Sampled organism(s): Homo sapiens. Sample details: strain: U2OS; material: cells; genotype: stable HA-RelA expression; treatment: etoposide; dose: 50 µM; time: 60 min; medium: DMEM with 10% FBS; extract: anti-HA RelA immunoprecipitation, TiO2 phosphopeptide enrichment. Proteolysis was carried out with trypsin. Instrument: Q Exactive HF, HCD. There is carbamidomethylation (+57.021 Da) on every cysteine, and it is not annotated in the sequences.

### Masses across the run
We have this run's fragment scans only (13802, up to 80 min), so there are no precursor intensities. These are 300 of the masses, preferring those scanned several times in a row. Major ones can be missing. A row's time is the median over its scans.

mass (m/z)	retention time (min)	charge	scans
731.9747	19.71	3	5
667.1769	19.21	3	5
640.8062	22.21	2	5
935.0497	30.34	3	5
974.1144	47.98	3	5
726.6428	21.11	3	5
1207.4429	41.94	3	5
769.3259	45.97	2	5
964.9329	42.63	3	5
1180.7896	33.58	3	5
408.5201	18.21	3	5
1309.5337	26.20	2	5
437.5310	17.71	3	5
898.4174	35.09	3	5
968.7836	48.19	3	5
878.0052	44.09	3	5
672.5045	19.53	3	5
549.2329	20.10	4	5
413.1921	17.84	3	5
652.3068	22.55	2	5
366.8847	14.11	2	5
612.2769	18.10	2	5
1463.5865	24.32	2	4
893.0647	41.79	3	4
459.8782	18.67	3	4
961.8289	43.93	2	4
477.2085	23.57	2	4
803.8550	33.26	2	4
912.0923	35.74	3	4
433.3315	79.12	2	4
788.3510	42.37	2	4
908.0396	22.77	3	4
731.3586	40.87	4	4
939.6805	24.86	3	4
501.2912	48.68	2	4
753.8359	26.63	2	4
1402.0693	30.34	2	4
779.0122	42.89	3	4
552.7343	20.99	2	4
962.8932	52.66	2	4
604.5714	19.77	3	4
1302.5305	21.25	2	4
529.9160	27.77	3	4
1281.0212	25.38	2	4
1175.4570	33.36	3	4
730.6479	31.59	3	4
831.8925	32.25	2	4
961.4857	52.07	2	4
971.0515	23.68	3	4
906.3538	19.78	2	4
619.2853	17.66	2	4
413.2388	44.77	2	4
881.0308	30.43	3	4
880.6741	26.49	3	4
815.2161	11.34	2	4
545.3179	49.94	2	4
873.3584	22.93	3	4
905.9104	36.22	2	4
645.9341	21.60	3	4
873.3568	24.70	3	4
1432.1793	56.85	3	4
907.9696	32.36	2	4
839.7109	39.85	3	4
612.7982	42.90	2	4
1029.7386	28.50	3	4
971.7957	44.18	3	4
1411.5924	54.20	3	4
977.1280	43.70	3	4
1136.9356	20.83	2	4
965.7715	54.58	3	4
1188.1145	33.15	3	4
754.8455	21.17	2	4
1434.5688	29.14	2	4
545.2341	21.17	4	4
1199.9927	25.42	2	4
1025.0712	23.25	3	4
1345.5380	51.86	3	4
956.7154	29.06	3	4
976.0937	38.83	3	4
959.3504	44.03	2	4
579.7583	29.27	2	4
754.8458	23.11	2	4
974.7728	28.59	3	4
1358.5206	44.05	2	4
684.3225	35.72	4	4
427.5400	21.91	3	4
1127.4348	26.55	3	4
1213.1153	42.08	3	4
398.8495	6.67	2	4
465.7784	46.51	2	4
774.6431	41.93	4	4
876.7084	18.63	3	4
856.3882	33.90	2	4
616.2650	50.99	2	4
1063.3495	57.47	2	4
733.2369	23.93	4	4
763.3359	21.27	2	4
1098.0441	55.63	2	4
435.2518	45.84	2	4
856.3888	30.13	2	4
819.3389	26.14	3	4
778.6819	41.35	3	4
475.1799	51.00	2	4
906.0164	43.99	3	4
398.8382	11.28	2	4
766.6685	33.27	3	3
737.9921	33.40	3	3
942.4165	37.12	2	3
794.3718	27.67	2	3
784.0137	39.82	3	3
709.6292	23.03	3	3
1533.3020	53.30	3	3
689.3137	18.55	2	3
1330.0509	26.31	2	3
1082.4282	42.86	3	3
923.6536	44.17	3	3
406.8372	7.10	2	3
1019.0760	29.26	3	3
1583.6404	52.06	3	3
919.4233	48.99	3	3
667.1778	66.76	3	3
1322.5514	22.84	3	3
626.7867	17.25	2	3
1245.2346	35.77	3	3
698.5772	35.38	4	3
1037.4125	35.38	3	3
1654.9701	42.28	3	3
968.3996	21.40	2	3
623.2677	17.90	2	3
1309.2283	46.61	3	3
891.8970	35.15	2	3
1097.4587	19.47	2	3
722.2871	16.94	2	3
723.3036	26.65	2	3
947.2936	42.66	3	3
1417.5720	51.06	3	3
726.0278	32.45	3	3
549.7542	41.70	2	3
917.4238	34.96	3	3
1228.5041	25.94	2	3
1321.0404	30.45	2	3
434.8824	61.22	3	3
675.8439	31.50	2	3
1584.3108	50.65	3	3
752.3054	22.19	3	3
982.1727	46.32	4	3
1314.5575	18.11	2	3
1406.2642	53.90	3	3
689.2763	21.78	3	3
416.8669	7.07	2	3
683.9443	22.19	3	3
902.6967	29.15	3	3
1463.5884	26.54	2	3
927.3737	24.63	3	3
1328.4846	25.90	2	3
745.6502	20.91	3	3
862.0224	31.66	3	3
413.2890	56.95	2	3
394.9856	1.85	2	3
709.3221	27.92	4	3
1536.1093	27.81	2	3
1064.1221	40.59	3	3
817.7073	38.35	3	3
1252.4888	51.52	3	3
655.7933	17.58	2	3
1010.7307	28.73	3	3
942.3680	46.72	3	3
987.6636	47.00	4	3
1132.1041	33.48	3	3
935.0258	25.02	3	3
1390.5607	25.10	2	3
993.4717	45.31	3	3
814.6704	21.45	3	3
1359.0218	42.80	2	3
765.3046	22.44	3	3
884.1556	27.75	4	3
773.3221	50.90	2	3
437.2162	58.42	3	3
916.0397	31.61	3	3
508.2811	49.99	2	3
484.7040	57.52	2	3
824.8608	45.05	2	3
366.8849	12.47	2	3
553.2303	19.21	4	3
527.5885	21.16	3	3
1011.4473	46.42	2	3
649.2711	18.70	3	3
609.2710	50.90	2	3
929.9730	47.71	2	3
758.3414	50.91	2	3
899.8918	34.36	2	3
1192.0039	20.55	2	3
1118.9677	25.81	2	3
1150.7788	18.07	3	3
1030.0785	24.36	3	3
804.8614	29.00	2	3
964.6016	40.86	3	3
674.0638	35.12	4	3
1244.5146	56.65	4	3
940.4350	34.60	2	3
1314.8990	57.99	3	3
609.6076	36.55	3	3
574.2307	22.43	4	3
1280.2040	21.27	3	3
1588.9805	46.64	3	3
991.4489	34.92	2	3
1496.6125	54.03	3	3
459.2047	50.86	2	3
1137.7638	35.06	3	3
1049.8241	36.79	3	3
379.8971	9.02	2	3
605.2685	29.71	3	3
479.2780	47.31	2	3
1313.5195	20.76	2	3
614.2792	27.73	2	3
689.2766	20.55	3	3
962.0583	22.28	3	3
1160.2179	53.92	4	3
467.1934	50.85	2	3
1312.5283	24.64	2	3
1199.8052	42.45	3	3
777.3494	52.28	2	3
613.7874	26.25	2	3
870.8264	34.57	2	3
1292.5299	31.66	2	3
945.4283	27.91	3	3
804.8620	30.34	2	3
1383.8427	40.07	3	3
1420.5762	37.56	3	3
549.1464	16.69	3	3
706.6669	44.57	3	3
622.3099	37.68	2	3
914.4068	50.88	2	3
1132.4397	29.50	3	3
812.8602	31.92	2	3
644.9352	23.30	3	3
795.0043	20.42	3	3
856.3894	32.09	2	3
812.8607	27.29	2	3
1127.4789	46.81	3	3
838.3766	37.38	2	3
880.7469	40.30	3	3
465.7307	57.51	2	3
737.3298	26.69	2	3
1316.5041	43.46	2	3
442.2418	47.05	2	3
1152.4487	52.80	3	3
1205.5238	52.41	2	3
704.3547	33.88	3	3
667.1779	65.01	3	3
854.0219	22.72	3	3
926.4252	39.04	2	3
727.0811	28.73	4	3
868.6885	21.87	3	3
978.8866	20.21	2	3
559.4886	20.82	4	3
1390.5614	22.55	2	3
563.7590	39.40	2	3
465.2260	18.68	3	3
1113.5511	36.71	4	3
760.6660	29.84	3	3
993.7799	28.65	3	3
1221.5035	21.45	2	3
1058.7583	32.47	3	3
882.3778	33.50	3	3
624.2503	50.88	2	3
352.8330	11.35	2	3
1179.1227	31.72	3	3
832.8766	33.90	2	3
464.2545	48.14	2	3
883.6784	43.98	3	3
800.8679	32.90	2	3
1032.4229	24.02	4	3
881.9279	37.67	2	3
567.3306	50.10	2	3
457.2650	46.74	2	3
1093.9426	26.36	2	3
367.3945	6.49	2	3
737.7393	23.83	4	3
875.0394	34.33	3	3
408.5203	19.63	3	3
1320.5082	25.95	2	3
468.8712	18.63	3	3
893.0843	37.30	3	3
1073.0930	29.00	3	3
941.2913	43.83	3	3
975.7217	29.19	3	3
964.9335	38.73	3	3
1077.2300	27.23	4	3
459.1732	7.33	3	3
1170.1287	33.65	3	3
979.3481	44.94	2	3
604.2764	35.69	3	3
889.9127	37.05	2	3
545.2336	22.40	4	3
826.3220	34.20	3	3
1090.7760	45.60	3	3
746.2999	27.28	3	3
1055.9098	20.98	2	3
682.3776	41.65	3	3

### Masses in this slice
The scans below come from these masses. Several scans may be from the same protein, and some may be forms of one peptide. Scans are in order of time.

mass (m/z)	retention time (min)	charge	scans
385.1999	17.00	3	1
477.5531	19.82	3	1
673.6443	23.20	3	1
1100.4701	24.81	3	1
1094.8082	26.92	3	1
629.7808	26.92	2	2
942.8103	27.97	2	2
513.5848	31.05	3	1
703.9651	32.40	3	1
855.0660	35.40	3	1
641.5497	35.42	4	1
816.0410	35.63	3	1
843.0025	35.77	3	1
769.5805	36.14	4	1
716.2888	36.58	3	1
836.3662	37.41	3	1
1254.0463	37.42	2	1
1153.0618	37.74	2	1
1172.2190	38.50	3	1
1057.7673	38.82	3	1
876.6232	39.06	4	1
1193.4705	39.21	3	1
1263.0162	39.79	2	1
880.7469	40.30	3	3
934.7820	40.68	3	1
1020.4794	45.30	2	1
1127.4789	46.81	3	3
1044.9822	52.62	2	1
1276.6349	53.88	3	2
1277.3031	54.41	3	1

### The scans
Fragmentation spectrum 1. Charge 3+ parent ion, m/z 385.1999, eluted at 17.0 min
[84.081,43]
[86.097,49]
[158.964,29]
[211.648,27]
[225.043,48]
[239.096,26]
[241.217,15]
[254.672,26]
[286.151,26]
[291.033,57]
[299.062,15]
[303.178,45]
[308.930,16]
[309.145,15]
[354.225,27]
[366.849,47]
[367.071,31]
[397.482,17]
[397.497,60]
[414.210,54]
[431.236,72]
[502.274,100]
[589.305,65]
Ion assignments: {"84.081": "immonium K-NH3", "86.097": "immonium L/I", "286.151": "y2-NH3+", "303.178": "y2+", "354.225": "b3-H3PO4+", "414.210": "y3-NH3+", "431.236": "y3+", "502.274": "y4+", "589.305": "y5+"}
Best match: KRS[Phospho]ISAQQR
Estimated confidence: almost certain
Competing matches: nothing close

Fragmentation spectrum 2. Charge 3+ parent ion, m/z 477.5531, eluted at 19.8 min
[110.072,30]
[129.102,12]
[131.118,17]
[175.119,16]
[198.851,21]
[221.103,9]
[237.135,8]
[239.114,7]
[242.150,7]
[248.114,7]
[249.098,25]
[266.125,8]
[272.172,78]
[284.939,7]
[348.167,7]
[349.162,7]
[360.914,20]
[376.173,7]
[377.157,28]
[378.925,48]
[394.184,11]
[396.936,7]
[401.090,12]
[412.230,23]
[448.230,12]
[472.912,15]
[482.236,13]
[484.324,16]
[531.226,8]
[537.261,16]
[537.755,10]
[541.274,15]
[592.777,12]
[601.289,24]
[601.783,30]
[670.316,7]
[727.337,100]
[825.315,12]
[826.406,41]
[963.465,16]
Ion assignments: {"110.072": "immonium H", "175.119": "y1+", "237.135": "int HV", "242.150": "b2+", "266.125": "int QH", "272.172": "y2+", "394.184": "int QQH", "412.230": "y4-H3PO4+", "482.236": "y9-H3PO4++", "531.226": "y9++", "541.274": "y5-H3PO4+", "670.316": "y6-H3PO4+", "727.337": "y7-H3PO4+", "825.315": "y7+", "826.406": "y8-H3PO4+", "963.465": "y9-H3PO4+"}
Best match: IQQHVGEEAS[Phospho]PR
Estimated confidence: almost certain
Competing matches: nothing close

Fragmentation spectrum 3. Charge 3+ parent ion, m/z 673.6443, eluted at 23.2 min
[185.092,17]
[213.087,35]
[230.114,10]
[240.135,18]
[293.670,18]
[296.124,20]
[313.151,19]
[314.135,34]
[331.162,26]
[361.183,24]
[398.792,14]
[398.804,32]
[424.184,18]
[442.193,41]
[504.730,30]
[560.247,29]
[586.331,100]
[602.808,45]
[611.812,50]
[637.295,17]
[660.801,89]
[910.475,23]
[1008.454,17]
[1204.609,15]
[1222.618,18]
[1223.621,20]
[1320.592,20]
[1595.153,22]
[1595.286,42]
Ion assignments: {"185.092": "int PS", "213.087": "int PD", "230.114": "int TQ", "240.135": "b3-H2O+", "293.670": "y5++", "296.124": "int PDT-H2O", "313.151": "int QPS", "314.135": "int PDT", "361.183": "y3+", "442.193": "int PDTQ", "504.730": "y9++", "560.247": "y10-NH3++", "586.331": "y5+", "611.812": "y12-H3PO4++", "660.801": "y12++", "910.475": "y9-H3PO4+", "1008.454": "y9+", "1222.618": "y12-H3PO4+", "1223.621": "y12-H3PO4+ M+1", "1320.592": "y12+"}
Best match: GSLPDTQPSQGPST[Phospho]PKGER
Estimated confidence: less likely
Competing matches: GSLPDTQPSQGPS[Phospho]TPKGER (less likely)

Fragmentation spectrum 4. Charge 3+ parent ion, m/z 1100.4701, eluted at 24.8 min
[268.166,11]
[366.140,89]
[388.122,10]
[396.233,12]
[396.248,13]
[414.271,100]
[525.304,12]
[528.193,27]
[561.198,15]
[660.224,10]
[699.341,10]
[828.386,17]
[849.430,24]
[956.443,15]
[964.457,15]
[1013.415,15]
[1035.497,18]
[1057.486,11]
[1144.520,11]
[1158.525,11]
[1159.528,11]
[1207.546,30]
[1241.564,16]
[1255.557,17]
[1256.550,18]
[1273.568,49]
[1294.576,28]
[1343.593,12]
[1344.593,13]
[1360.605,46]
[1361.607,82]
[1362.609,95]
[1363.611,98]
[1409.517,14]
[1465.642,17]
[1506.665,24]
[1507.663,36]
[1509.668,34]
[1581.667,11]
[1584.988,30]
Ion assignments: {"268.166": "int PAV", "414.271": "y4+", "525.304": "y5-NH3+", "561.198": "int PSNM[Oxidation]D", "699.341": "b6+", "828.386": "b7+", "849.430": "y7+", "956.443": "b8+", "964.457": "y8+", "1013.415": "y19++", "1035.497": "y9+", "1057.486": "b9+", "1144.520": "b10+", "1207.546": "y11+", "1255.557": "b11-H2O+", "1256.550": "b11-NH3+", "1273.568": "b11+", "1294.576": "y12+", "1465.642": "y14+"}
Best match: KQEAQNEQTSEPSNM[Oxidation]DGNSGDADCFQPAVK as its M+1 isotope
Estimated confidence: highly likely
Competing matches: nothing close

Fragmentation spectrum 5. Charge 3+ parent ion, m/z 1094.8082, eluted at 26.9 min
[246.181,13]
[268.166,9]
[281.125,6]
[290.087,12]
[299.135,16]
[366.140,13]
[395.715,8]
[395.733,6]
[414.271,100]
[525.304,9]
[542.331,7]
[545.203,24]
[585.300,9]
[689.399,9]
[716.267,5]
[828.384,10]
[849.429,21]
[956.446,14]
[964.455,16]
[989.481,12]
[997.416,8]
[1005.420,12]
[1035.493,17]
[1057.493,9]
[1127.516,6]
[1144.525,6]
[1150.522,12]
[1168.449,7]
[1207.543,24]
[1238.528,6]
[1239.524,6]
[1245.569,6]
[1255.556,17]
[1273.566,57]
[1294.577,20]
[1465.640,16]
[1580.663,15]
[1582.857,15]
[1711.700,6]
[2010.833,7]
Ion assignments: {"246.181": "y2+", "268.166": "int PAV", "281.125": "int PSN-H2O", "299.135": "int PSN", "414.271": "y4+", "525.304": "y5-NH3+", "542.331": "y5+", "545.203": "int PSNMD", "585.300": "b5+", "689.399": "y6+", "828.384": "b7+", "849.429": "y7+", "956.446": "b8+", "964.455": "y8+", "1005.420": "y19++", "1035.493": "y9+", "1057.493": "b9+", "1144.525": "b10+", "1150.522": "y10+", "1207.543": "y11+", "1245.569": "a11+", "1255.556": "b11-H2O+", "1273.566": "b11+", "1294.577": "y12+", "1465.640": "y14+", "1580.663": "y15+", "1711.700": "y16+"}
Best match: KQEAQNEQTSEPSNMDGNSGDADCFQPAVK
Estimated confidence: almost certain
Competing matches: nothing close

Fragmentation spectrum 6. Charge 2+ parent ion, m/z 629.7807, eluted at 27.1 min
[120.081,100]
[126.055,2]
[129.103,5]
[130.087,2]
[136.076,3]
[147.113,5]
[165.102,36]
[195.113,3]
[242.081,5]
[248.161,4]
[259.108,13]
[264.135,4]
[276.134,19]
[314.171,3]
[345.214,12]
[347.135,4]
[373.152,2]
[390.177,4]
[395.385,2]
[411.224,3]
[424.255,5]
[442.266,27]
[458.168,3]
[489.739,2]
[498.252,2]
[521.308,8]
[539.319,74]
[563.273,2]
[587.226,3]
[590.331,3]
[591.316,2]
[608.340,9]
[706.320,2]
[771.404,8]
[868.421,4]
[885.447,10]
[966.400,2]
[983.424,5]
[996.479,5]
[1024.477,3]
Ion assignments: {"120.081": "immonium F", "129.103": "y1-H2O+", "130.087": "y1-NH3+", "136.076": "immonium Y", "147.113": "y1+", "195.113": "int PP", "248.161": "y2+", "259.108": "b2-NH3+", "276.134": "b2+", "345.214": "y3+", "373.152": "b3-NH3+", "390.177": "b3+", "424.255": "y4-H2O+", "442.266": "y4+", "521.308": "y5-H2O+", "539.319": "y5+", "608.340": "y6-H3PO4+", "706.320": "y6+", "771.404": "y7-H3PO4+", "885.447": "y8-H3PO4+", "966.400": "y8-NH3+", "983.424": "y8+"}
Best match: FQNYS[Phospho]PPPTK
Estimated confidence: almost certain
Competing matches: nothing close

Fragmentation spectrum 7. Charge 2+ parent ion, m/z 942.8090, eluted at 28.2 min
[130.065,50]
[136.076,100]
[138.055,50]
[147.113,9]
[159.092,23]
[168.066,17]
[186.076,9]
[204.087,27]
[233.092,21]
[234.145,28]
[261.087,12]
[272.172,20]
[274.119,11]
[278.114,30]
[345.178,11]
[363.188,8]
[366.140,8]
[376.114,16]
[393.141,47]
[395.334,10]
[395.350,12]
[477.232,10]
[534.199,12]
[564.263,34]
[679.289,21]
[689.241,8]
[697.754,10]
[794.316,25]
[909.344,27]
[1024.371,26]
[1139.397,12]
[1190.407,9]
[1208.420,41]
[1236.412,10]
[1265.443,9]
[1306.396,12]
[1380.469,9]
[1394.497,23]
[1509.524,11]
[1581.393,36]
Ion assignments: {"136.076": "immonium Y", "147.113": "y1+", "159.092": "immonium W", "234.145": "y2+", "261.087": "b2-NH3+", "278.114": "b2+", "345.178": "y3-H2O+", "363.188": "y3+", "376.114": "b3-NH3+", "393.141": "b3+", "477.232": "y4+", "564.263": "y5+", "679.289": "y6+", "697.754": "y12-H3PO4++", "794.316": "y7+", "909.344": "y8+", "1024.371": "y9+", "1139.397": "y10+", "1208.420": "y11-H3PO4+", "1306.396": "y11+", "1394.497": "y12-H3PO4+", "1509.524": "y13-H3PO4+"}
Best match: YNDWS[Phospho]DDDDDSNESK
Estimated confidence: almost certain
Competing matches: nothing close

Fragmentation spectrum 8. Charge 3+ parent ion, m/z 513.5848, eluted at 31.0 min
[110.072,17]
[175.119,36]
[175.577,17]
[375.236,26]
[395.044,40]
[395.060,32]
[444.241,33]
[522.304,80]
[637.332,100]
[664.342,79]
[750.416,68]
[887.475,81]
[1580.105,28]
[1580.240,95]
Ion assignments: {"110.072": "immonium H", "175.119": "y1+", "375.236": "y3+", "444.241": "y7++", "522.304": "y4+", "637.332": "y5+", "664.342": "y11-H3PO4++", "750.416": "y6+", "887.475": "y7+"}
Best match: LDS[Phospho]QKHIDFSLR
Estimated confidence: almost certain
Competing matches: nothing close

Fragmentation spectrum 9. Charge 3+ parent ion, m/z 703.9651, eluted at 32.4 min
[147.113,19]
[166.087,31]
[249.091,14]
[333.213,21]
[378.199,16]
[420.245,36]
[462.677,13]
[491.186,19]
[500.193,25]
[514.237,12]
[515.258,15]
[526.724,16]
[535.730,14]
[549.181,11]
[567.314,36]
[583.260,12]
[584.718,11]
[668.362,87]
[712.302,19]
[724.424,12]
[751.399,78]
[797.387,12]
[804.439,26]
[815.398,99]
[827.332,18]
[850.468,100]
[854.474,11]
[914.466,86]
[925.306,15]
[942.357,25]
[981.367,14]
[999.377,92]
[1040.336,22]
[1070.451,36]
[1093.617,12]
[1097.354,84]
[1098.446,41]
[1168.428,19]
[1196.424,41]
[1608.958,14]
Ion assignments: {"147.113": "y1+", "249.091": "int M[Oxidation]T", "333.213": "y3+", "420.245": "y4+", "500.193": "b10-H3PO4++", "514.237": "b5+", "549.181": "b10++", "567.314": "y5+", "583.260": "b6-H3PO4+", "668.362": "y6+", "712.302": "b7-H3PO4+", "751.399": "y7-CH4SO+", "797.387": "y7-H2O+", "815.398": "y7+", "827.332": "b8-H3PO4+", "850.468": "y8-CH4SO+", "914.466": "y8+", "925.306": "b8+", "942.357": "b9-H3PO4+", "999.377": "b10-H3PO4+", "1040.336": "b9+", "1097.354": "b10+", "1098.446": "b11-H3PO4+", "1168.428": "a11+", "1196.424": "b11+"}
Best match: AGDRNS[Phospho]EDDGVVM[Oxidation]TFSSVK
Estimated confidence: almost certain
Competing matches: nothing close

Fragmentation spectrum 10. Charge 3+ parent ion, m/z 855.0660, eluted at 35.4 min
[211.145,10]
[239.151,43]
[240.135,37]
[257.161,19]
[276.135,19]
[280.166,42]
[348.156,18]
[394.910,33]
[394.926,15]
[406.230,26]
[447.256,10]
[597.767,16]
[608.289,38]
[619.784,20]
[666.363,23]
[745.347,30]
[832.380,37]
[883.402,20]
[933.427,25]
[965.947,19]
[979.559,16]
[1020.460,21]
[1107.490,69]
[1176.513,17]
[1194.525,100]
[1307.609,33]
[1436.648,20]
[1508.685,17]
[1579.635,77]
Ion assignments: {"211.145": "int PL", "239.151": "b2-H2O+", "240.135": "b2-NH3+", "257.161": "b2+", "276.135": "int FQ", "348.156": "int FAE", "406.230": "y4+", "597.767": "y12++", "608.289": "y6+", "619.784": "b10-H2O++", "745.347": "y7+", "832.380": "y8+", "883.402": "y17-NH3++", "933.427": "y9+", "1020.460": "y10+", "1107.490": "y11+", "1176.513": "y12-H2O+", "1194.525": "y12+", "1307.609": "y13+", "1436.648": "y14+"}
Best match: QKS[Phospho]PLFQFAEISSSTSHSDASTK
Estimated confidence: almost certain
Competing matches: nothing close

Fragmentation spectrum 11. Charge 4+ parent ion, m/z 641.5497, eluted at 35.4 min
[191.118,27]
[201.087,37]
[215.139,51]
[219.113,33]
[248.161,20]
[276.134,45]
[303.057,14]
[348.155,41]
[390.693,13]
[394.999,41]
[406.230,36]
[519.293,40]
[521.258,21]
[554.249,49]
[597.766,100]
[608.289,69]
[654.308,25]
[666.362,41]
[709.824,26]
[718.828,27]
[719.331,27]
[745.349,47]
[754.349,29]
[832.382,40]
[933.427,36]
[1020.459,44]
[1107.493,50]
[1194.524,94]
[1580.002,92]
Same neutral mass as scan 10, in a different charge state and at about the same time. Recurring here: scan 10's y6+, y7+, y8+, y9+, y10+, y11+, y12+ and y12++.
Ion assignments: {"191.118": "int FA-CO", "201.087": "int AE", "219.113": "int FA", "248.161": "y2+", "276.134": "int FQ", "348.155": "int FAE", "406.230": "y4+", "521.258": "y5+", "554.249": "y11++", "597.766": "y12++", "608.289": "y6+", "654.308": "y13++", "709.824": "y14-H2O++", "718.828": "y14++", "719.331": "y14++ M+1", "745.349": "y7+", "754.349": "y15++", "832.382": "y8+", "933.427": "y9+", "1020.459": "y10+", "1107.493": "y11+", "1194.524": "y12+"}
Best match: QKS[Phospho]PLFQFAEISSSTSHSDASTK
Estimated confidence: almost certain
Competing matches: nothing close

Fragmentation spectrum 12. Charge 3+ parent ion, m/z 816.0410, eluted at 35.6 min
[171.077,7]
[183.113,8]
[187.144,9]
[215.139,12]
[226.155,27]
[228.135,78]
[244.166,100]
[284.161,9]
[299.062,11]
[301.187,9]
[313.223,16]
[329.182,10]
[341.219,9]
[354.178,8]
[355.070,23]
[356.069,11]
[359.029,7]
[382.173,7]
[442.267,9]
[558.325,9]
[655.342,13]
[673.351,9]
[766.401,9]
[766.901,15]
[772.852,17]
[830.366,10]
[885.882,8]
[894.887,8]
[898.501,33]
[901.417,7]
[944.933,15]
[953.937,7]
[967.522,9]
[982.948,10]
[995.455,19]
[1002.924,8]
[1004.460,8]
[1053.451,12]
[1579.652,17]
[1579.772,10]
Ion assignments: {"187.144": "int LT-CO", "215.139": "int LT", "226.155": "y2-H2O+", "228.135": "b3+", "244.166": "y2+", "313.223": "a4+", "341.219": "b4+", "442.267": "b5+", "558.325": "y5+", "655.342": "y6-H2O+", "673.351": "y6+", "772.852": "y14++", "830.366": "y15++", "885.882": "y16-H2O++", "894.887": "y16++", "898.501": "y8+", "953.937": "y18-H3PO4++", "967.522": "y9-H3PO4+", "1002.924": "y18++", "1004.460": "y19-H3PO4++", "1053.451": "y19++"}
Best match: GGLLTSEEDSGFSTS[Phospho]PKDNSLPK
Estimated confidence: highly likely
Competing matches: GGLLTSEEDSGFS[Phospho]TSPKDNSLPK (less likely)

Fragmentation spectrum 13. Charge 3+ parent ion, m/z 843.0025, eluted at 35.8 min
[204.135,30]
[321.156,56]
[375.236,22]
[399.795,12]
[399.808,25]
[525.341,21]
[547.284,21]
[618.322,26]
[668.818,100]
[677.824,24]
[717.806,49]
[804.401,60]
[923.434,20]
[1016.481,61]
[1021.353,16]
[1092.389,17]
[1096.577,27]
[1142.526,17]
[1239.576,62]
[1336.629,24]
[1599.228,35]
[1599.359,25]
Ion assignments: {"375.236": "y3+", "547.284": "y5+", "618.322": "y6+", "668.818": "y13-H3PO4++", "717.806": "y13++", "804.401": "y7+", "1016.481": "y9+", "1021.353": "b10+", "1092.389": "b11+", "1142.526": "y11-H3PO4+", "1239.576": "y12-H3PO4+", "1336.629": "y13-H3PO4+"}
Best match: M[Oxidation]GAQQDDGSDAPPGS[Phospho]PDWAGDVTR as its M+1 isotope
Estimated confidence: highly likely
Competing matches: nothing close

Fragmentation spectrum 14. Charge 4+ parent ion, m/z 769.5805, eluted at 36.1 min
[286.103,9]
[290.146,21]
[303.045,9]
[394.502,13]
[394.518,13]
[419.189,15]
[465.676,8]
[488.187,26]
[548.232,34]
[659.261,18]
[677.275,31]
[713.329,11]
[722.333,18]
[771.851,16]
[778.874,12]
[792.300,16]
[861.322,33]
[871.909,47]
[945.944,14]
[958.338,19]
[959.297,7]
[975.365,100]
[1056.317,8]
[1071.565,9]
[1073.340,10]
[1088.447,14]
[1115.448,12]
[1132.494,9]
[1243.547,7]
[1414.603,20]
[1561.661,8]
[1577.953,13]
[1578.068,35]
Ion assignments: {"290.146": "y2+", "419.189": "y3+", "488.187": "y8-H3PO4++", "548.232": "y4+", "659.261": "y5-H2O+", "677.275": "y5+", "713.329": "b13-H2O++", "722.333": "b13++", "778.874": "b14++", "792.300": "y6+", "861.322": "y7-H3PO4+", "871.909": "b16++", "959.297": "y7+", "975.365": "y16++", "1056.317": "y8-NH3+", "1073.340": "y8+", "1088.447": "y9-H3PO4+"}
Best match: TVKPVENKDDDDSIADFLNS[Phospho]DEEEDR
Estimated confidence: highly likely
Competing matches: nothing close

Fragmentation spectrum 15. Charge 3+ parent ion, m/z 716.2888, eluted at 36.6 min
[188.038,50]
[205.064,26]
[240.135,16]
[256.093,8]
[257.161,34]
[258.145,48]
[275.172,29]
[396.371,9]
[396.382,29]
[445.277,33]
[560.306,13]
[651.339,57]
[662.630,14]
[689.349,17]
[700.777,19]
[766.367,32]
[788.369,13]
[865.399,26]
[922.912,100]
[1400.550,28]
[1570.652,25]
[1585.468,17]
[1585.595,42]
Ion assignments: {"205.064": "b2+", "256.093": "b3-CH4SO+", "257.161": "y2-H2O+", "258.145": "y2-NH3+", "275.172": "y2+", "445.277": "y4+", "560.306": "y5+", "651.339": "y11++", "689.349": "y6+", "766.367": "y13++", "865.399": "y15-H3PO4++", "922.912": "y16-H3PO4++"}
Best match: GM[Oxidation]DS[Phospho]EDDLRDEVEDAVQK
Estimated confidence: highly likely
Competing matches: nothing close

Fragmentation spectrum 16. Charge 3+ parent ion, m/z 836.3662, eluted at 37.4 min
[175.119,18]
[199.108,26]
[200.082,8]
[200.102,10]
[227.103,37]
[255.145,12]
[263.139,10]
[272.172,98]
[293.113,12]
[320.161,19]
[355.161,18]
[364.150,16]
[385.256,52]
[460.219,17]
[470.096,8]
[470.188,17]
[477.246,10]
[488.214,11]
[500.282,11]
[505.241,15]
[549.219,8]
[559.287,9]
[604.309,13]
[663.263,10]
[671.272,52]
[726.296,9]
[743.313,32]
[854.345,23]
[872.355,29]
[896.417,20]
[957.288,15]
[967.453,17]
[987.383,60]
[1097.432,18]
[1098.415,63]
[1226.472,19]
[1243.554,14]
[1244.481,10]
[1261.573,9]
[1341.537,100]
Ion assignments: {"175.119": "y1+", "199.108": "int PE-CO", "200.102": "int AQ", "227.103": "int PE", "255.145": "y2-NH3+", "263.139": "int YV", "272.172": "y2+", "293.113": "int YE", "320.161": "int GYV", "355.161": "int QPE", "364.150": "int YEA", "385.256": "y3+", "470.188": "int PEQD", "477.246": "a5+", "488.214": "b5-NH3+", "500.282": "y4+", "505.241": "b5+", "549.219": "y8-H2O++", "604.309": "b6+", "671.272": "y10++", "743.313": "y5+", "854.345": "y6-H2O+", "872.355": "y6+", "896.417": "b8+", "967.453": "b9+", "987.383": "y7+", "1097.432": "y8-H2O+", "1098.415": "y8-NH3+", "1226.472": "y9-H2O+", "1244.481": "y9+", "1341.537": "y10+"}
Best match: VGQGYVYEAAQPEQDEY[Phospho]DIPR
Estimated confidence: almost certain
Competing matches: nothing close

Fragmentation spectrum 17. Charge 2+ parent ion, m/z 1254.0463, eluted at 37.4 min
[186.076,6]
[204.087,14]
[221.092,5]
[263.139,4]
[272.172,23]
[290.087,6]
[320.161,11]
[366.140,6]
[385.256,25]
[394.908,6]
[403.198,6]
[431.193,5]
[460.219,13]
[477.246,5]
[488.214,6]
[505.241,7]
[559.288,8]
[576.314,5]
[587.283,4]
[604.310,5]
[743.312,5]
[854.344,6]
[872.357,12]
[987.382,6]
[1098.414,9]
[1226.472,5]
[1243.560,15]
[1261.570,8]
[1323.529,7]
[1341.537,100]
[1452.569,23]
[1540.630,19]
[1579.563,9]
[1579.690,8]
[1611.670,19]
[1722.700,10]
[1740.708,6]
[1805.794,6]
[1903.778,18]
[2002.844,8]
Same neutral mass as scan 16, at another charge and at about the same time. Recurring here: scan 16's b5+, b6+, y2+, y3+, y5+, y6+, y7+ and y10+.
Ion assignments: {"221.092": "int GY", "263.139": "int YV", "272.172": "y2+", "320.161": "int GYV", "385.256": "y3+", "477.246": "a5+", "488.214": "b5-NH3+", "505.241": "b5+", "576.314": "a6+", "587.283": "b6-NH3+", "604.310": "b6+", "743.312": "y5+", "854.344": "y6-H2O+", "872.357": "y6+", "987.382": "y7+", "1098.414": "y8-NH3+", "1226.472": "y9-H2O+", "1323.529": "y10-H2O+", "1341.537": "y10+", "1452.569": "y11-NH3+", "1540.630": "y12+", "1611.670": "y13+", "1722.700": "y14-H2O+", "1740.708": "y14+", "1903.778": "y15+", "2002.844": "y16+"}
Best match: VGQGYVYEAAQPEQDEY[Phospho]DIPR
Estimated confidence: almost certain
Competing matches: nothing close

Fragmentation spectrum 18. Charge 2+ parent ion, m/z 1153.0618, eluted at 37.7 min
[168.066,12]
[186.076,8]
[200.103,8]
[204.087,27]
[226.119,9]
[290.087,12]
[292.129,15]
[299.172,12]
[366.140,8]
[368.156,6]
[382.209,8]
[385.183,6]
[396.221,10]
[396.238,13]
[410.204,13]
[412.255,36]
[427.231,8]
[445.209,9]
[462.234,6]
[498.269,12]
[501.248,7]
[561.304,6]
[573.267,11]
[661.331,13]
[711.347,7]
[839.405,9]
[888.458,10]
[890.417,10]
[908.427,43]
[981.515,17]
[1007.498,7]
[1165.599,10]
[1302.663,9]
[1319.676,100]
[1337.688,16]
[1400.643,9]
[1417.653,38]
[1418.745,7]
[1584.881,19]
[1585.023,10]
Ion assignments: {"200.103": "b2+", "226.119": "int PQ", "292.129": "int YQ", "299.172": "int QGL", "368.156": "b4-NH3+", "382.209": "int QVPG", "385.183": "b4+", "410.204": "int PSPQ", "412.255": "y4+", "427.231": "int QQGL", "462.234": "int QGLY", "498.269": "b5+", "501.248": "int PQFQ", "661.331": "b6+", "888.458": "b8+", "981.515": "y9-H3PO4+", "1165.599": "y11-H3PO4+", "1319.676": "y13-H3PO4+", "1417.653": "y13+", "1418.745": "y14-H3PO4+"}
Best match: AQQGLYQVPGPSPQFQS[Phospho]PPAK
Estimated confidence: highly likely
Competing matches: nothing close

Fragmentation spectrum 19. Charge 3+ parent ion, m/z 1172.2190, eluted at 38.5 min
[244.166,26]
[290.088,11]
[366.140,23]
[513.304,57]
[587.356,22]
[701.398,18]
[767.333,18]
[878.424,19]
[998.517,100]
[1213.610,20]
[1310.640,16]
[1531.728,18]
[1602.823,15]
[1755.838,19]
Ion assignments: {"244.166": "y2+", "513.304": "y5+", "878.424": "y17++", "998.517": "y10+", "1213.610": "y12+", "1755.838": "y17+"}
Best match: SQEELS[Phospho]PSPPLLNPSTPQSTESQPTTGEPATPK as its M+2 isotope
Estimated confidence: less likely
Competing matches: SQEELSPS[Phospho]PPLLNPSTPQSTESQPTTGEPATPK as its M+2 isotope (less likely); S[Phospho]QEELSPSPPLLNPSTPQSTESQPTTGEPATPK as its M+2 isotope (less likely)

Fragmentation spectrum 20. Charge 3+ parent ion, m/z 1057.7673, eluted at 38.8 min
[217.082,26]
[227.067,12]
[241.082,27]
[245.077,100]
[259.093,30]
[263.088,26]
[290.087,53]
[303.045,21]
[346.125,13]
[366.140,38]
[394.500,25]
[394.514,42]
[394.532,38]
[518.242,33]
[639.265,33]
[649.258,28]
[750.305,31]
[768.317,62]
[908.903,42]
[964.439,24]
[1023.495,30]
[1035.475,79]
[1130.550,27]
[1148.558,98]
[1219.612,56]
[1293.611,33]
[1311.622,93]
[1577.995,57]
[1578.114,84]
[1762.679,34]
Ion assignments: {"241.082": "b2-H2O+", "259.093": "b2+", "518.242": "y9++", "639.265": "y12-NH3++", "964.439": "y8+", "1035.475": "y9+"}
Best match: Q[Deamidated]EAQNEQTSEPSNM[Oxidation]DGNSGDADCFQPAVK
Estimated confidence: less likely
Competing matches: QEAQNEQTSEPSNM[Oxidation]DGN[Deamidated]SGDADCFQPAVK (less likely); QEAQNEQTSEPSNM[Oxidation]DGNSGDADCFQPAVK as its M+1 isotope (less likely); QEAQNEQTSEPSN[Deamidated]M[Oxidation]DGNSGDADCFQPAVK (less likely)

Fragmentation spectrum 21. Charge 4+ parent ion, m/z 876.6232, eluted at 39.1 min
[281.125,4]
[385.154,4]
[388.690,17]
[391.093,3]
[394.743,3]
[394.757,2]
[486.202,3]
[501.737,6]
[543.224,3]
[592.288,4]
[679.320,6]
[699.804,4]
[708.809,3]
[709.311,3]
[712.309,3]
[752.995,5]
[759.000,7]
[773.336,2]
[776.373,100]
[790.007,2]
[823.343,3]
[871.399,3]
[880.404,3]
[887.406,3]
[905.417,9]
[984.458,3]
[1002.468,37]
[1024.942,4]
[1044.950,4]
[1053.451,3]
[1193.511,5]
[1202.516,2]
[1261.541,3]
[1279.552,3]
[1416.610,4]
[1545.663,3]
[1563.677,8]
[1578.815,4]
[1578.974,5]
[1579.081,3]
Ion assignments: {"385.154": "b3-H2O+", "388.690": "y7++", "391.093": "int CDD", "486.202": "int PVCE", "501.737": "y9++", "543.224": "int PVCEG", "592.288": "y5+", "679.320": "y6+", "699.804": "b11-H2O++", "708.809": "b11++", "709.311": "b11++ M+1", "773.336": "b12-H2O++", "776.373": "y7+", "871.399": "b14-H2O++", "880.404": "b14++", "887.406": "y8-H2O+", "905.417": "y8+", "984.458": "y9-H2O+", "1002.468": "y9+", "1024.942": "b16++", "1053.451": "b17++", "1202.516": "b20-H3PO4++", "1261.541": "b10-H2O+", "1279.552": "b10+", "1416.610": "b11+", "1545.663": "b12-H2O+", "1563.677": "b12+"}
Best match: ELCDDEKEFIHFPVCEGTS[Phospho]QPEPSCSAVR
Estimated confidence: about even
Competing matches: ELCDDEKEFIHFPVCEGT[Phospho]SQPEPSCSAVR (about even)

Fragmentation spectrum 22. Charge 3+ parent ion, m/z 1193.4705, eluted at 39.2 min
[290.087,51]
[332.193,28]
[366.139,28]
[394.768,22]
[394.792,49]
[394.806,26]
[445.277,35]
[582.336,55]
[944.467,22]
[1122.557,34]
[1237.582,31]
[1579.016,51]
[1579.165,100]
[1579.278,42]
Ion assignments: {"332.193": "y3+", "445.277": "y4+", "582.336": "y5+", "1122.557": "y9+", "1237.582": "y10+"}
Best match: FTSQDS[Phospho]PDGQYENSEGGWM[Oxidation]EDYDYVHLQGK
Estimated confidence: less likely
Competing matches: FTSQDSPDGQYENS[Phospho]EGGWM[Oxidation]EDYDYVHLQGK (less likely); FTS[Phospho]QDSPDGQYENSEGGWM[Oxidation]EDYDYVHLQGK (less likely)

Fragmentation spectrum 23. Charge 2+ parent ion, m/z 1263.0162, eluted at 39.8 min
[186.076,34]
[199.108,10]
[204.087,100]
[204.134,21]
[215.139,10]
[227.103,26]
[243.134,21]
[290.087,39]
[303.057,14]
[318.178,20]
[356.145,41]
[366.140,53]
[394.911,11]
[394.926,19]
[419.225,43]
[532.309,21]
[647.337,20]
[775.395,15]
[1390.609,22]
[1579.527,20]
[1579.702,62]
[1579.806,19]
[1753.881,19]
Ion assignments: {"204.134": "y2+", "215.139": "a2+", "243.134": "b2+", "318.178": "y3+", "356.145": "int PEE", "419.225": "y4+", "532.309": "y5+", "647.337": "y6+", "775.395": "y7+", "1390.609": "y13-H3PO4+"}
Best match: ELYPEEFETDSS[Phospho]DQQDITNGK
Estimated confidence: about even
Competing matches: ELYPEEFETDS[Phospho]SDQQDITNGK (less likely); ELYPEEFET[Phospho]DSSDQQDITNGK (less likely)

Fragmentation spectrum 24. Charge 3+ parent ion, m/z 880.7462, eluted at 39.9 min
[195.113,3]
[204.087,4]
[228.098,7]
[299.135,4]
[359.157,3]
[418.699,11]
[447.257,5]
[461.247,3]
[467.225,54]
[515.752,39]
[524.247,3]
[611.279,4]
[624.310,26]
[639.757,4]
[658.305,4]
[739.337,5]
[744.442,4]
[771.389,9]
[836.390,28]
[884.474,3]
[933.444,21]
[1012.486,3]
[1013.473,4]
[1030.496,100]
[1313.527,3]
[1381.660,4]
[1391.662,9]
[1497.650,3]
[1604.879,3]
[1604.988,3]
Ion assignments: {"195.113": "int PP", "359.157": "int DKD", "418.699": "y8++", "461.247": "y5+", "467.225": "y9++", "515.752": "y10++", "624.310": "y6+", "739.337": "y7+", "836.390": "y8+", "933.444": "y9+", "1012.486": "y10-H2O+", "1013.473": "y10-NH3+", "1030.496": "y10+", "1313.527": "b12+", "1497.650": "b14+"}
Best match: S[Phospho]SSTGNLLDKDDLAIPPPDYGAASR
Estimated confidence: less likely
Competing matches: SS[Phospho]STGNLLDKDDLAIPPPDYGAASR (less likely); SSS[Phospho]TGNLLDKDDLAIPPPDYGAASR (less likely); SSST[Phospho]GNLLDKDDLAIPPPDYGAASR (less likely)

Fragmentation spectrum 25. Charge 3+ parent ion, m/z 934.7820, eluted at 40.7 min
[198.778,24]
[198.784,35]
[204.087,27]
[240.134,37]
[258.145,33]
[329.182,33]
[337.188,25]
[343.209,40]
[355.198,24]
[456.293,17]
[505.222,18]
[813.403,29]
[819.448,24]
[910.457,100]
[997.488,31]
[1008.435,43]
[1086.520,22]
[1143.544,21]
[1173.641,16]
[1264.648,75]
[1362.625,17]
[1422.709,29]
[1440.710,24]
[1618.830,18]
Ion assignments: {"240.134": "b3-H2O+", "258.145": "b3+", "329.182": "b4+", "343.209": "y3+", "355.198": "int GPSL", "456.293": "y4+", "813.403": "y8-H3PO4+", "910.457": "y9-H3PO4+", "1008.435": "y9+", "1086.520": "b11+", "1143.544": "b12+", "1264.648": "y13-H3PO4+", "1362.625": "y13+", "1422.709": "b15-H2O+", "1440.710": "b15+", "1618.830": "y17-H3PO4+"}
Best match: ASVAVSSFEHAGPSLPGLSPGACS[Phospho]LPAR
Estimated confidence: highly likely
Competing matches: nothing close

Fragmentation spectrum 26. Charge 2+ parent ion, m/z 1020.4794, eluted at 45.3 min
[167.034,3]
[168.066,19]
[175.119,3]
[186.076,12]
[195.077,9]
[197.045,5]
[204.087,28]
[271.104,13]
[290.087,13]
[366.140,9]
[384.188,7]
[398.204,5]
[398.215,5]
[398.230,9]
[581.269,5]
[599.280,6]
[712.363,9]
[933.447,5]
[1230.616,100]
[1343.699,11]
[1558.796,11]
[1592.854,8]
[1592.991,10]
Ion assignments: {"175.119": "y1+", "271.104": "b3-H3PO4+", "384.188": "b4-H3PO4+", "599.280": "b6-H3PO4+", "712.363": "b7-H3PO4+", "933.447": "y7+", "1230.616": "y10+", "1343.699": "y11+", "1558.796": "y13+"}
Best match: S[Phospho]NSISQIPSLEEMQQLR
Estimated confidence: about even
Competing matches: SNS[Phospho]ISQIPSLEEMQQLR (less likely)

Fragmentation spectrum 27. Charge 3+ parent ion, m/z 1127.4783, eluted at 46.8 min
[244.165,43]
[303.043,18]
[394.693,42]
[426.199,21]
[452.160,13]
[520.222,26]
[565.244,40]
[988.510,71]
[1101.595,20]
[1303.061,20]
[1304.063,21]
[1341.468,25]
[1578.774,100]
Ion assignments: {"244.165": "y2+", "426.199": "int PDNV", "452.160": "int YGCA", "565.244": "b5+", "988.510": "y9+", "1101.595": "y10+", "1303.061": "y25-H3PO4++"}
Best match: IYGCALPPGSS[Phospho]EGSEGEDDDYLPDNVTFAPK
Estimated confidence: less likely
Competing matches: IYGCALPPGS[Phospho]SEGSEGEDDDYLPDNVTFAPK (less likely); IYGCALPPGSSEGS[Phospho]EGEDDDYLPDNVTFAPK (less likely); IYGCALPPGSSEGSEGEDDDY[Phospho]LPDNVTFAPK (less likely)

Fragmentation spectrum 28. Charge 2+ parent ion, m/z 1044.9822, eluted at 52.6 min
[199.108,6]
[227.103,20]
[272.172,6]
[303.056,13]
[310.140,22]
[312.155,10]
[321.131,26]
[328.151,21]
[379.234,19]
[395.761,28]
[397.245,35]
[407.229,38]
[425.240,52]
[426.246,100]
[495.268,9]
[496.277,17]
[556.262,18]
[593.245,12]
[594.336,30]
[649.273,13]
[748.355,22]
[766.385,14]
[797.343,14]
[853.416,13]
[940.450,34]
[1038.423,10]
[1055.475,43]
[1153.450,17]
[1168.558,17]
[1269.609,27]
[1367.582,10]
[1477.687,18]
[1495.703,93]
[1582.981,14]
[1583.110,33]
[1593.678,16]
Ion assignments: {"199.108": "int PE-CO", "227.103": "int PE", "272.172": "y2+", "310.140": "int PET-H2O", "312.155": "b3+", "328.151": "int PET", "397.245": "a4+", "407.229": "b4-H2O+", "425.240": "b4+", "426.246": "y4+", "495.268": "y5-H3PO4+", "496.277": "b5+", "556.262": "int PETLD", "593.245": "y5+", "594.336": "y6-H3PO4+", "748.355": "y15-H3PO4++", "766.385": "y8-H3PO4+", "797.343": "y15++", "853.416": "y9-H3PO4+", "940.450": "y10-H3PO4+", "1038.423": "y10+", "1055.475": "y11-H3PO4+", "1153.450": "y11+", "1168.558": "y12-H3PO4+", "1269.609": "y13-H3PO4+", "1367.582": "y13+", "1495.703": "y15-H3PO4+", "1593.678": "y15+"}
Best match: [Gln->pyro-Glu]-QISLAPETLDSSGDVS[Phospho]PGPR
Estimated confidence: almost certain
Competing matches: nothing close

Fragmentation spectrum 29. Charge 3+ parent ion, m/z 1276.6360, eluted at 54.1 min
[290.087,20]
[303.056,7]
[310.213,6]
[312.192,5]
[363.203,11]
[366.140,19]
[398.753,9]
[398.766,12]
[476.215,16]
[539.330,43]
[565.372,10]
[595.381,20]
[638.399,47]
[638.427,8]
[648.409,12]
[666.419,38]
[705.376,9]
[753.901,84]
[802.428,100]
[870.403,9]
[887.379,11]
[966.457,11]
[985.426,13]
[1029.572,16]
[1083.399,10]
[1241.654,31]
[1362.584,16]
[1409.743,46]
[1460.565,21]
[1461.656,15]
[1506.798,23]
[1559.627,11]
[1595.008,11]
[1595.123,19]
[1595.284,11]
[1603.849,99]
Ion assignments: {"310.213": "int PLV", "312.192": "b3+", "363.203": "int APPP", "539.330": "y5+", "565.372": "int PLVLAA", "595.381": "b6+", "638.399": "y6+", "638.427": "a7+", "648.409": "b7-H2O+", "666.419": "b7+", "705.376": "y13++", "753.901": "y14++", "802.428": "y15++", "1029.572": "y9+", "1241.654": "y11+", "1409.743": "y13+", "1506.798": "y14+", "1603.849": "y15+"}
Best match: TPLVLAAPPPDS[Phospho]PPAEDVYDVPPPAPDLYDVPPGLR
Estimated confidence: highly likely
Competing matches: TPLVLAAPPPDSPPAEDVY[Phospho]DVPPPAPDLYDVPPGLR (less likely)

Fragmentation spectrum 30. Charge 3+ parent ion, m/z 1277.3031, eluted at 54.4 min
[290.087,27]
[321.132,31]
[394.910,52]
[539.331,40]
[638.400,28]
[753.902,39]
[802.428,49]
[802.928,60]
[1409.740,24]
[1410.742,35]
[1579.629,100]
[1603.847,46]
Ion assignments: {"539.331": "y5+", "638.400": "y6+", "753.902": "y14++", "802.428": "y15++", "802.928": "y15++ M+1", "1409.740": "y13+", "1410.742": "y13+ M+1", "1603.847": "y15+"}
Best match: TPLVLAAPPPDS[Phospho]PPAEDVYDVPPPAPDLYDVPPGLR as its M+2 isotope
Estimated confidence: less likely
Competing matches: TPLVLAAPPPDSPPAEDVY[Phospho]DVPPPAPDLYDVPPGLR as its M+2 isotope (less likely); T[Phospho]PLVLAAPPPDSPPAEDVYDVPPPAPDLYDVPPGLR as its M+2 isotope (less likely)

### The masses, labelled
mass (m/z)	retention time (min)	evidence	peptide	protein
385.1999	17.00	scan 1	KRS[Phospho]ISAQQR	ARHGEF40
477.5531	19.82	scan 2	IQQHVGEEAS[Phospho]PR	ARHGEF40
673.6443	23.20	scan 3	GSLPDTQPSQGPST[Phospho]PKGER (only a guess)	KIF18B, if the peptide is right
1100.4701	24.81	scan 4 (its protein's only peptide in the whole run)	KQEAQNEQTSEPSNM[Oxidation]DGNSGDADCFQPAVK as its M+1 isotope	GTF2H1 (rests on one peptide)
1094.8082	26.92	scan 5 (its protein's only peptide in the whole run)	KQEAQNEQTSEPSNMDGNSGDADCFQPAVK	GTF2H1 (rests on one peptide)
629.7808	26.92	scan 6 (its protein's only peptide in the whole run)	FQNYS[Phospho]PPPTK	SH3RF2 (rests on one peptide)
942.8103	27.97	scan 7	YNDWS[Phospho]DDDDDSNESK	ARMCX3
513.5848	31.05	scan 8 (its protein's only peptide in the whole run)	LDS[Phospho]QKHIDFSLR	RPS9 (rests on one peptide)
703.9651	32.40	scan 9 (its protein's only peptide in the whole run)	AGDRNS[Phospho]EDDGVVM[Oxidation]TFSSVK	AATF (rests on one peptide)
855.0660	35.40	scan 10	QKS[Phospho]PLFQFAEISSSTSHSDASTK	BBX
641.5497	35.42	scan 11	QKS[Phospho]PLFQFAEISSSTSHSDASTK	BBX
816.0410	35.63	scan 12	GGLLTSEEDSGFSTS[Phospho]PKDNSLPK (site uncertain)	ZNF148
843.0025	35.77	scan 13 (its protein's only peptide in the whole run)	M[Oxidation]GAQQDDGSDAPPGS[Phospho]PDWAGDVTR as its M+1 isotope	ARHGEF17 (rests on one peptide)
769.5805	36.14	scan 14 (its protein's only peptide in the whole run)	TVKPVENKDDDDSIADFLNS[Phospho]DEEEDR	ZNHIT3 (rests on one peptide)
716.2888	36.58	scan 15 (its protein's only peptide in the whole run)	GM[Oxidation]DS[Phospho]EDDLRDEVEDAVQK	OTUD3 (rests on one peptide)
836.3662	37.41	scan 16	VGQGYVYEAAQPEQDEY[Phospho]DIPR	BCAR1
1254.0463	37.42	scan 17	VGQGYVYEAAQPEQDEY[Phospho]DIPR	BCAR1
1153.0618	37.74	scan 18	AQQGLYQVPGPSPQFQS[Phospho]PPAK	BCAR1
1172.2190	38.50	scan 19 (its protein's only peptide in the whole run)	SQEELS[Phospho]PSPPLLNPSTPQSTESQPTTGEPATPK as its M+2 isotope (only a guess)	MSL3, if the peptide is right (rests on one peptide)
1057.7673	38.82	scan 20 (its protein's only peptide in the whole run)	Q[Deamidated]EAQNEQTSEPSNM[Oxidation]DGNSGDADCFQPAVK (only a guess)	GTF2H1, if the peptide is right (rests on one peptide)
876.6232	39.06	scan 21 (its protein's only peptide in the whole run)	ELCDDEKEFIHFPVCEGTS[Phospho]QPEPSCSAVR (site uncertain)	MSANTD3 (rests on one peptide)
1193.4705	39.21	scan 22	FTSQDS[Phospho]PDGQYENSEGGWM[Oxidation]EDYDYVHLQGK (only a guess)	BCAR1, if the peptide is right
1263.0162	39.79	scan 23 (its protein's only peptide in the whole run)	ELYPEEFETDSS[Phospho]DQQDITNGK (site uncertain)	NKAPD1 (rests on one peptide)
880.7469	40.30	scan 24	S[Phospho]SSTGNLLDKDDLAIPPPDYGAASR (site uncertain)	BAIAP2
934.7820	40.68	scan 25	ASVAVSSFEHAGPSLPGLSPGACS[Phospho]LPAR	ARHGEF40
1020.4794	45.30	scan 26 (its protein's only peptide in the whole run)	S[Phospho]NSISQIPSLEEMQQLR (site uncertain)	TAB2 (rests on one peptide)
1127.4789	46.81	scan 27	IYGCALPPGSS[Phospho]EGSEGEDDDYLPDNVTFAPK (only a guess)	GPATCH1, if the peptide is right
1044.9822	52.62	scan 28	[Gln->pyro-Glu]-QISLAPETLDSSGDVS[Phospho]PGPR	ARHGEF40
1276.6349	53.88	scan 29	TPLVLAAPPPDS[Phospho]PPAEDVYDVPPPAPDLYDVPPGLR (site uncertain)	BCAR1
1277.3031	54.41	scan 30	TPLVLAAPPPDS[Phospho]PPAEDVYDVPPPAPDLYDVPPGLR as its M+2 isotope (only a guess)	BCAR1, if the peptide is right

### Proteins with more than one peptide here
- Scans 1, 2, 25 and 28: 4 peptides of Rho guanine nucleotide exchange factor 40 (ARHGEF40, Q8TER5). These scans cover residues 952-963, 1080-1088, 1420-1447 and 1459-1478 of its 1519 residues.
- Scans 16, 17, 18 and 29: 3 peptides of Breast cancer anti-estrogen resistance protein 1 (BCAR1, P56945). These scans cover residues 123-143, 218-238 and 344-379 of its 870 residues. Scans 22 and 30 may belong here too.